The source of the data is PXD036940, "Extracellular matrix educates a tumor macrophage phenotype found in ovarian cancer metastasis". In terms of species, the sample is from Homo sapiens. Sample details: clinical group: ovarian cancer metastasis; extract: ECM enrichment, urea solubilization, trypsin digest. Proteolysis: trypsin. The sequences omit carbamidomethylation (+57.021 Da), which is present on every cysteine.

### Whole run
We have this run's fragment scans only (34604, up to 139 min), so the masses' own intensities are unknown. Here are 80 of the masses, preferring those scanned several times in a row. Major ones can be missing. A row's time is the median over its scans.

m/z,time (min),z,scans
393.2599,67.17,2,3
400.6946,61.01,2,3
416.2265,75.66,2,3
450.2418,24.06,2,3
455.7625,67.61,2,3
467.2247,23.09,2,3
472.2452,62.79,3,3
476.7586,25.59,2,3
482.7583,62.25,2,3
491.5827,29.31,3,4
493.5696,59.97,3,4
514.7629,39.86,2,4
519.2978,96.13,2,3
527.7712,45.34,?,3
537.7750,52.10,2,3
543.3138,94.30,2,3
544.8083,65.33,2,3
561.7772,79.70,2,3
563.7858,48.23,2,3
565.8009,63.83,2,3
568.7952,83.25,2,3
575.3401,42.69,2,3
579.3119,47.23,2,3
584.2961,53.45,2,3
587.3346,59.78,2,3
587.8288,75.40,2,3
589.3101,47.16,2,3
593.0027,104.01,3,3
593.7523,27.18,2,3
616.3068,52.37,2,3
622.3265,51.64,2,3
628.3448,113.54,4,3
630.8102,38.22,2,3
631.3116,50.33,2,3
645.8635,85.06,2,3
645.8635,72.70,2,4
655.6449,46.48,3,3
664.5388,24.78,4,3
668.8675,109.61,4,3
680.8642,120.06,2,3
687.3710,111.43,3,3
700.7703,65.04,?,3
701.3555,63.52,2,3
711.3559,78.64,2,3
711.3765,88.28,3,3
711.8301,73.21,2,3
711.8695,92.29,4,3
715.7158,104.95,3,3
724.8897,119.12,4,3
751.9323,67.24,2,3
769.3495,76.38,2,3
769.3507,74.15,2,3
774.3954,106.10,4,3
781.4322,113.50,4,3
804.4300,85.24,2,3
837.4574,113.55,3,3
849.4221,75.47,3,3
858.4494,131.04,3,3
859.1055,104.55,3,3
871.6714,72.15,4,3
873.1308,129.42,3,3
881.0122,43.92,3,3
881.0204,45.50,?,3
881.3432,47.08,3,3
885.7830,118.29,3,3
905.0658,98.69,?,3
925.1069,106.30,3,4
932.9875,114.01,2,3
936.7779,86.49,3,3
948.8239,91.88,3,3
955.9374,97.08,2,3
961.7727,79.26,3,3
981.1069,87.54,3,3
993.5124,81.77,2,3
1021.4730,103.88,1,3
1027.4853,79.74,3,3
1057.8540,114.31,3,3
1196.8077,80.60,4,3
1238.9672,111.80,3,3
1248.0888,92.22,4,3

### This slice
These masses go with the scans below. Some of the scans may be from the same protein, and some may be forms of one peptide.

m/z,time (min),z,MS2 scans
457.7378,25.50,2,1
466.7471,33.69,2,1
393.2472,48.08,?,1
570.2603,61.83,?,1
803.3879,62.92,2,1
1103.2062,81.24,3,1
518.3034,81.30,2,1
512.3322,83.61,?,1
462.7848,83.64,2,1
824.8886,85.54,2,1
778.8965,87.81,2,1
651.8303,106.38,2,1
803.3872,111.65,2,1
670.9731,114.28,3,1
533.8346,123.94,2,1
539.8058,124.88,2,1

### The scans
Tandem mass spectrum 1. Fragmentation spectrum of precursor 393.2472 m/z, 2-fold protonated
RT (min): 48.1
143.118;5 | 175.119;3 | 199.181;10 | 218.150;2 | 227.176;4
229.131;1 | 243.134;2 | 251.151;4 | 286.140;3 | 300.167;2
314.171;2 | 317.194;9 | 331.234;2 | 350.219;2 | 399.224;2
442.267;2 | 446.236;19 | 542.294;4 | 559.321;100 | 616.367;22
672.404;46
Match: ILLEAAR, probability 95%; alternatively ILIEAAR, probability 5%
Protein: 4-trimethylaminobutyraldehyde dehydrogenase (ALDH9A1, P49189) (or a close relative)
Assigned peaks (first sequence):
- y1, 175.119
- y3, 317.194
- y4, 446.236
- y5, 559.321
- y6, 672.404
- b2, 227.176
- y2-NH3, 229.131
- y3-NH3, 300.167
- y5-NH3, 542.294
- a2, 199.181
- int(LE), 243.134
- int(LEA), 314.171

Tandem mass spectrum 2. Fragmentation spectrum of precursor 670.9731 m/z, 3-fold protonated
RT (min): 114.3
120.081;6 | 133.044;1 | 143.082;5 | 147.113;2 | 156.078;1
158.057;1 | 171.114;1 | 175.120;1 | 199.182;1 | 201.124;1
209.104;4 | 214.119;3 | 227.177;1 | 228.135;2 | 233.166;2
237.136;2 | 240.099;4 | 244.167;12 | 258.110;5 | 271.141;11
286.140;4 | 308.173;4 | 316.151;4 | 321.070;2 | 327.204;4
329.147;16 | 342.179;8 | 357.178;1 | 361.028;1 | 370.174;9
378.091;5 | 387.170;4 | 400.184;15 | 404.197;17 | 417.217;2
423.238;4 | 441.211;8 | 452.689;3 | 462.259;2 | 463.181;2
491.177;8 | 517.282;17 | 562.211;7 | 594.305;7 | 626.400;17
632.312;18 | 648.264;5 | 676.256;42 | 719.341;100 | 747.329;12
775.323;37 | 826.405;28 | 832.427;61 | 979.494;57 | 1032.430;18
Match: CCGLAGGVEQFISDICPK, probability 99%
Protein: CD9 antigen (CD9, P21926)
Assigned peaks:
- y1, 147.113
- y2, 244.167
- y3, 404.197
- y4, 517.282
- y5, 632.312
- y6, 719.341
- y7, 832.427
- y8, 979.494
- b2, 321.070
- b3, 378.091
- b4, 491.177
- b5, 562.211
- b7, 676.256
- b8, 775.323
- b10, 1032.430
- y3-NH3, 387.170
- a1, 133.044
- a4, 463.181
- a7, 648.264
- a8, 747.329
- int(GL), 171.114
- int(IS), 201.124
- int(GGV), 214.119
- int(EQ-H2O), 240.099
- int(EQ), 258.110
- int(GVE), 286.140
- int(ISD), 316.151
- int(VEQ), 357.178
- Imm-F, 120.081

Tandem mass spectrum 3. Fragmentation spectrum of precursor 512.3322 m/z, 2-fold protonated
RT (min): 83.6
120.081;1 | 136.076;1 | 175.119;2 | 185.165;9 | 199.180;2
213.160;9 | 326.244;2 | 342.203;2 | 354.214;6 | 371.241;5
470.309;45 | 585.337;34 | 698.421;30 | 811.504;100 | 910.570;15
Match: IVLLDVPVR, probability 99%
Protein: Integrin alpha-IIb (ITGA2B, P08514)
Assigned peaks:
- y1, 175.119
- y3, 371.241
- y4, 470.309
- y5, 585.337
- y6, 698.421
- y7, 811.504
- y8, 910.570
- b2, 213.160
- b3, 326.244
- y3-NH3, 354.214
- a2, 185.165
- int(LLD), 342.203

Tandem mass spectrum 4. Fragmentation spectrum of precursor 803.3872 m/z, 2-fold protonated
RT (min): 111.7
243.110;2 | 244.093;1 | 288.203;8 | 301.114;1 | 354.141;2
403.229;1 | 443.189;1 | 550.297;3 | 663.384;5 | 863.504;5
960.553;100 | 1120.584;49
Match: [Carbamyl]-AEGGQCPSLLFDLR, probability 85%
Protein: Integrin alpha-IIb (ITGA2B, P08514)
Assigned peaks:
- y2, 288.203
- y3, 403.229
- y4, 550.297
- y5, 663.384
- y7, 863.504
- y8, 960.553
- y9, 1120.584
- b2, 244.093
- b3, 301.114
- int(GGQ), 243.110

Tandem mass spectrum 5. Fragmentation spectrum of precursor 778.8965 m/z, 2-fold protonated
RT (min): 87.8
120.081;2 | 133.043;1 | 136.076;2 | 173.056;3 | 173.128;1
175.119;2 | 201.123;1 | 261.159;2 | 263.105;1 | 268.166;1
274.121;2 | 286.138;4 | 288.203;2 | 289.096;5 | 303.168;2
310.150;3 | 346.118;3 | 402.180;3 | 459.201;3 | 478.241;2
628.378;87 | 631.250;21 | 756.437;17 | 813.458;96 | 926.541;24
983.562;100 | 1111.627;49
Match: [Carbamyl]-ELCQGLGQPGSVLR, probability 90%
Protein: Ribonuclease inhibitor (RNH1, P13489)
Assigned peaks:
- y1, 175.119
- y2, 288.203
- y6, 628.378
- y7, 756.437
- y8, 813.458
- y9, 926.541
- y10, 983.562
- y11, 1111.627
- b1, 173.056
- b2, 286.138
- b5, 631.250
- int(LC), 274.121
- int(CQ), 289.096
- int(CQG), 346.118
- int(LCQ), 402.180
- int(LCQG), 459.201
- Imm-C(cam), 133.043

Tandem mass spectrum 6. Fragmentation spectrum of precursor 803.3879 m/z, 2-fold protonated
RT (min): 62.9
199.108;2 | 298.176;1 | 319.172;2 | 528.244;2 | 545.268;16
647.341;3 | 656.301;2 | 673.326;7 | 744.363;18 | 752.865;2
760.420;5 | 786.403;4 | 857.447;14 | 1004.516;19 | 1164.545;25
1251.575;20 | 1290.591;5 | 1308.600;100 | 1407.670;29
Match: TPVGSCFLAQPESGR, probability 99%
Protein: Integrin alpha-IIb (ITGA2B, P08514)
Assigned peaks:
- y3, 319.172
- y5, 545.268
- y6, 673.326
- y7, 744.363
- y8, 857.447
- y9, 1004.516
- y10, 1164.545
- y11, 1251.575
- y12, 1308.600
- y13, 1407.670
- y14(2+), 752.865
- b2, 199.108
- b3, 298.176
- y5-NH3, 528.244
- y6-NH3, 656.301
- y12-H2O, 1290.591

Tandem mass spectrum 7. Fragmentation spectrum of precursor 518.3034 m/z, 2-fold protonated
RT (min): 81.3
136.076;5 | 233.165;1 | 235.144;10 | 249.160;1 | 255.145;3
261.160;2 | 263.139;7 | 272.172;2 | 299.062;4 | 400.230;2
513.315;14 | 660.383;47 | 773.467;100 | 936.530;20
Match: VYLFLQPR, probability 99%
Protein: Integrin alpha-IIb (ITGA2B, P08514)
Assigned peaks:
- y2, 272.172
- y3, 400.230
- y4, 513.315
- y5, 660.383
- y6, 773.467
- y7, 936.530
- b2, 263.139
- y2-NH3, 255.145
- a2, 235.144
- int(LF-CO), 233.165
- int(LF), 261.160
- Imm-Y, 136.076

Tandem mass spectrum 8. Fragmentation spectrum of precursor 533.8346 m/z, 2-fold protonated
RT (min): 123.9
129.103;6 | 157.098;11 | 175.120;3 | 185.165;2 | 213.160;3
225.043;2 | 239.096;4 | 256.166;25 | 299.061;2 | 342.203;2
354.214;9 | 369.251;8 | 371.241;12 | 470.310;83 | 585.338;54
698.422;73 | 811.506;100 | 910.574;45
Compared with scan 3, the neutral mass is about 43.00 Da heavier. Recurring here: scan 3's y1, y3, y4, y5, y6, y7 and y8. Moved by the same mass: scan 3's b2 to 256.166, b3 to 369.251.
Match: [Carbamyl]-IVLLDVPVR, probability 85%
Protein: Integrin alpha-IIb (ITGA2B, P08514)
Assigned peaks:
- y1, 175.120
- y3, 371.241
- y4, 470.310
- y5, 585.338
- y6, 698.422
- y7, 811.506
- y8, 910.574
- b1, 157.098
- b2, 256.166
- b3, 369.251
- y3-NH3, 354.214
- a1, 129.103
- int(VL-CO), 185.165
- int(VL), 213.160
- int(LLD), 342.203

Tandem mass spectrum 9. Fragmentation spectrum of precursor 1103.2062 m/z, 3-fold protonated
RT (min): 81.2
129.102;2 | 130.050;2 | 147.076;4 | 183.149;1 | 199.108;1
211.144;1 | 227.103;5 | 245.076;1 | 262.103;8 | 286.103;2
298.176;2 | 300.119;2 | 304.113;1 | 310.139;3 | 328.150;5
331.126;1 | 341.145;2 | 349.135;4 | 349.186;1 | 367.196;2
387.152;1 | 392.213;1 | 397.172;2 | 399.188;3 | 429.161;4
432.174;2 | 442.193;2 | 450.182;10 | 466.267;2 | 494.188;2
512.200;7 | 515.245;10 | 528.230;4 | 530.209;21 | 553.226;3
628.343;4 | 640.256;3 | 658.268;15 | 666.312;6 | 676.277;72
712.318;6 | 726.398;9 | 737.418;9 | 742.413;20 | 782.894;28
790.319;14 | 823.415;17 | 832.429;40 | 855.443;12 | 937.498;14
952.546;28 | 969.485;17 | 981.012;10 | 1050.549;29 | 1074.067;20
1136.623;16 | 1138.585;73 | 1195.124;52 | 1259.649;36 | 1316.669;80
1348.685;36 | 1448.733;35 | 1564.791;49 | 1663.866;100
Match: KSPSDVKPLPSPDTDVPLSSVEIENPETSDQ, probability 99%
Protein: Glycophorin-A (GYPA, P02724)
Assigned peaks:
- y1, 147.076
- y2, 262.103
- y3, 349.135
- y4, 450.182
- y6, 676.277
- y7, 790.319
- b5, 515.245
- b7, 742.413
- b9, 952.546
- b11, 1136.623
- b15, 1564.791
- b15(2+), 782.894
- b16(2+), 832.429
- b18(2+), 937.498
- b19(2+), 981.012
- b21(2+), 1074.067
- b22(2+), 1138.585
- b23(2+), 1195.124
- b24(2+), 1259.649
- b25(2+), 1316.669
- y1-NH3, 130.050
- y2-NH3, 245.076
- y3-H2O, 331.126
- y4-H2O, 432.174
- y6-H2O, 658.268
- b2-NH3, 199.108
- int(PL-CO), 183.149
- int(PL), 211.144
- int(PE), 227.103
- int(TSD-H2O), 286.103
- int(LPS), 298.176
- int(PSD), 300.119
- int(TSD), 304.113
- int(PET-H2O), 310.139
- int(PET), 328.150
- int(ENP), 341.145
- int(SPSD), 387.152
- int(PSPD), 397.172
- int(PSDV), 399.188
- int(PDTD), 429.161
- int(NPET), 442.193
- int(PDTDV), 528.230
- int(PETSD), 530.209

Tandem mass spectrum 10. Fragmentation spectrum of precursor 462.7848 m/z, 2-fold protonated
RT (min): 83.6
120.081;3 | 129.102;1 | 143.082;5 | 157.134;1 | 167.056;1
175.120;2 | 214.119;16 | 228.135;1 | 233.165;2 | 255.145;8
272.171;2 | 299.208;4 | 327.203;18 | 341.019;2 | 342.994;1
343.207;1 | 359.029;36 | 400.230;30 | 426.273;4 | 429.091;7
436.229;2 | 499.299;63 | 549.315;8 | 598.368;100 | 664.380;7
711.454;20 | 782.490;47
Match: [Carbamyl]-VAIVVGAPR, probability 85%
Protein: Integrin alpha-IIb (ITGA2B, P08514)
Assigned peaks:
- y1, 175.120
- y2, 272.171
- y3, 343.207
- y4, 400.230
- y5, 499.299
- y6, 598.368
- y7, 711.454
- y8, 782.490
- b1, 143.082
- b2, 214.119
- b3, 327.203
- b4, 426.273
- y2-NH3, 255.145
- a3, 299.208
- int(VGA), 228.135

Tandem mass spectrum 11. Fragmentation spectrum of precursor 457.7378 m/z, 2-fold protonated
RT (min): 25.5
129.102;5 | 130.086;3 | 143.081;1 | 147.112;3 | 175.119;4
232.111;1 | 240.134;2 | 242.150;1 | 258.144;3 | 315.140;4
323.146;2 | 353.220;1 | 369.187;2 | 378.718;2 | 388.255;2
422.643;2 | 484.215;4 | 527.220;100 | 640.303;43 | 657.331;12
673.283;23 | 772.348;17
Match: [Carbamyl]-DRPDIQK, probability 85%
Protein: Enoyl-[acyl-carrier-protein] reductase, mitochondrial (MECR, Q9BV79)
Assigned peaks:
- y1, 147.112
- y3, 388.255
- y6(2+), 378.718
- b2, 315.140
- b4, 527.220
- b5, 640.303
- y1-H2O, 129.102
- y1-NH3, 130.086
- y2-NH3, 258.144
- int(IQ), 242.150
- int(RPD), 369.187

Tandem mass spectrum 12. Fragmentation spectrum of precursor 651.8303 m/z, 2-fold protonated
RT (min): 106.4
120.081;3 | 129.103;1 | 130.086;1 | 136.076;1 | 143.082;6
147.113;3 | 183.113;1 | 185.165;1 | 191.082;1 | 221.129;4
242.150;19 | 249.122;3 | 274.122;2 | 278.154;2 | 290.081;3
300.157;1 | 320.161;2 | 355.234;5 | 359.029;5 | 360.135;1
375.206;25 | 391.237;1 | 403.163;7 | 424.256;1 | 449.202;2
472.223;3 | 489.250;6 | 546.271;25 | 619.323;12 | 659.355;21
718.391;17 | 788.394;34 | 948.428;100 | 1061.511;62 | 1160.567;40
Match: [Carbamyl]-VVLCELGNPMK, probability 85%
Protein: Integrin alpha-IIb (ITGA2B, P08514)
Assigned peaks:
- y1, 147.113
- y2, 278.154
- y3, 375.206
- y4, 489.250
- y5, 546.271
- y6, 659.355
- y7, 788.394
- y8, 948.428
- y9, 1061.511
- b1, 143.082
- b2, 242.150
- b3, 355.234
- y1-H2O, 129.103
- y1-NH3, 130.086
- y4-NH3, 472.223
- int(LC), 274.122
- int(CE), 290.081
- int(ELG), 300.157
- int(LCE), 403.163

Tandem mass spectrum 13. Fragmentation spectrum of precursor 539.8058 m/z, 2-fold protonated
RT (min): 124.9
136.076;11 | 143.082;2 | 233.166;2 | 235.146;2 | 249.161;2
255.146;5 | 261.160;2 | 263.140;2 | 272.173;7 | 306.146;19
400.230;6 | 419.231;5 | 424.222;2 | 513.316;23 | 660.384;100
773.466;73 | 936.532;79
Against scan 7, the neutral mass is about 43.00 Da heavier. Shared peaks include that scan's y2, y3, y4, y5, y6 and y7. Moved by the same mass: scan 7's b2 to 306.146.
Match: [Carbamyl]-VYLFLQPR, probability 85%
Protein: Integrin alpha-IIb (ITGA2B, P08514)
Assigned peaks:
- y2, 272.173
- y3, 400.230
- y4, 513.316
- y5, 660.384
- y6, 773.466
- y7, 936.532
- b1, 143.082
- b2, 306.146
- b3, 419.231
- y2-NH3, 255.146
- int(LF-CO), 233.166
- int(LF), 261.160
- int(YLF), 424.222
- Imm-Y, 136.076

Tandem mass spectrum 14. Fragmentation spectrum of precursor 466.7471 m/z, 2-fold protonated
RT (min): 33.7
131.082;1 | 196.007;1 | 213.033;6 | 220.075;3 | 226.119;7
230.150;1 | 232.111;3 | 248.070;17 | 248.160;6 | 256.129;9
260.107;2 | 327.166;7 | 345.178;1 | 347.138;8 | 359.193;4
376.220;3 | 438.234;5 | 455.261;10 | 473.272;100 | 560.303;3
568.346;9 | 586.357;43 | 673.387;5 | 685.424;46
Match: SCVLPQTK, probability 99%
Protein: Integrin alpha-IIb (ITGA2B, P08514)
Assigned peaks:
- y2, 248.160
- y3, 376.220
- y4, 473.272
- y5, 586.357
- y6, 685.424
- b2, 248.070
- b3, 347.138
- y2-H2O, 230.150
- y3-NH3, 359.193
- y4-H2O, 455.261
- y5-H2O, 568.346
- a2, 220.075
- int(PQ), 226.119
- int(CV-CO), 232.111
- int(CV), 260.107
- int(PQT), 327.166

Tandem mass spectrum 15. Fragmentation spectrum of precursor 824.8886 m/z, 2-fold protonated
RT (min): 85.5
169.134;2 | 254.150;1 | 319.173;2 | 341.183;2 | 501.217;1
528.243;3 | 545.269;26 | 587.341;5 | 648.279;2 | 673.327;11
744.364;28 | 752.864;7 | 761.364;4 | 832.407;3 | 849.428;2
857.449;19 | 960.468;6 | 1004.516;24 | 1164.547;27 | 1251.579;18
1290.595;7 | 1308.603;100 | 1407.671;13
Relative to scan 6, this peptide measures about 43.00 Da heavier. The peaks in common include that scan's y7, y8, y9, y10, y11, y12, y13 and y14(2+). Shifted by that mass: scan 6's b3 to 341.183.
Match: [Carbamyl]-TPVGSCFLAQPESGR, probability 85%
Protein: Integrin alpha-IIb (ITGA2B, P08514)
Assigned peaks:
- y3, 319.173
- y5, 545.269
- y6, 673.327
- y7, 744.364
- y8, 857.449
- y9, 1004.516
- y10, 1164.547
- y11, 1251.579
- y12, 1308.603
- y13, 1407.671
- y14(2+), 752.864
- b3, 341.183
- y5-NH3, 528.243
- y12-H2O, 1290.595
- int(PVG), 254.150
- int(PVGSC), 501.217
- int(PVGSCF), 648.279

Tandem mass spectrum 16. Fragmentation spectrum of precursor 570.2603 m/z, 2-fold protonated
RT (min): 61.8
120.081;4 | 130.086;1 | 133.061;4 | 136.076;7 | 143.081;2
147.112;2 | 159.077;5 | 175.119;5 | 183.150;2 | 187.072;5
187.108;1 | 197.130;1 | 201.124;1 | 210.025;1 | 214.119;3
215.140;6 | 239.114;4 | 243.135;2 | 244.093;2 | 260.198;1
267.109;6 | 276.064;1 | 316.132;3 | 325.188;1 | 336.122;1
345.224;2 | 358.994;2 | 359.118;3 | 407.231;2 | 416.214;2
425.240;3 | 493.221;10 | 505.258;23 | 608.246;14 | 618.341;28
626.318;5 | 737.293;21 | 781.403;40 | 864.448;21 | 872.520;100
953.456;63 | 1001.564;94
Match: DAGDYLCVAR, probability 99%
Protein: Matrix-remodeling-associated protein 5 (MXRA5, Q9NR99)
Assigned peaks:
- y1, 175.119
- y3, 345.224
- y4, 505.258
- y5, 618.341
- y6, 781.403
- y8, 953.456
- b2, 187.072
- b3, 244.093
- b4, 359.118
- a2, 159.077
- int(GDY), 336.122
- Imm-Y, 136.076

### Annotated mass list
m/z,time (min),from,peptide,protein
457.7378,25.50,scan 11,[Carbamyl]-DRPDIQK,MECR
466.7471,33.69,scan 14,SCVLPQTK,ITGA2B
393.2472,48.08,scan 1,ILLEAAR,ALDH9A1 (or a close relative)
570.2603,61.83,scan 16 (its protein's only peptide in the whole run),DAGDYLCVAR,MXRA5 (rests on one peptide)
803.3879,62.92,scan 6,TPVGSCFLAQPESGR,ITGA2B
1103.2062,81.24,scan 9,KSPSDVKPLPSPDTDVPLSSVEIENPETSDQ,GYPA
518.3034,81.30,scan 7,VYLFLQPR,ITGA2B
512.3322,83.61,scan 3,IVLLDVPVR,ITGA2B
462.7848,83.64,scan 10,[Carbamyl]-VAIVVGAPR,ITGA2B
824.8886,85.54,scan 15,[Carbamyl]-TPVGSCFLAQPESGR,ITGA2B
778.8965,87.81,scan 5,[Carbamyl]-ELCQGLGQPGSVLR,RNH1
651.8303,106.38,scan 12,[Carbamyl]-VVLCELGNPMK,ITGA2B
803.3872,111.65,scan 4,[Carbamyl]-AEGGQCPSLLFDLR,ITGA2B
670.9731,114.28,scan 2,CCGLAGGVEQFISDICPK,CD9
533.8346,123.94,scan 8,[Carbamyl]-IVLLDVPVR,ITGA2B
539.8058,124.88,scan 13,[Carbamyl]-VYLFLQPR,ITGA2B

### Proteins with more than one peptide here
- Scans 3, 4, 6, 7, 8, 10, 12, 13, 14 and 15: 7 peptides of Integrin alpha-IIb (ITGA2B, P08514). These scans cover residues 64-72, 91-104, 156-170, 359-366, 503-510, 715-725 and 766-774 of its 1039 residues.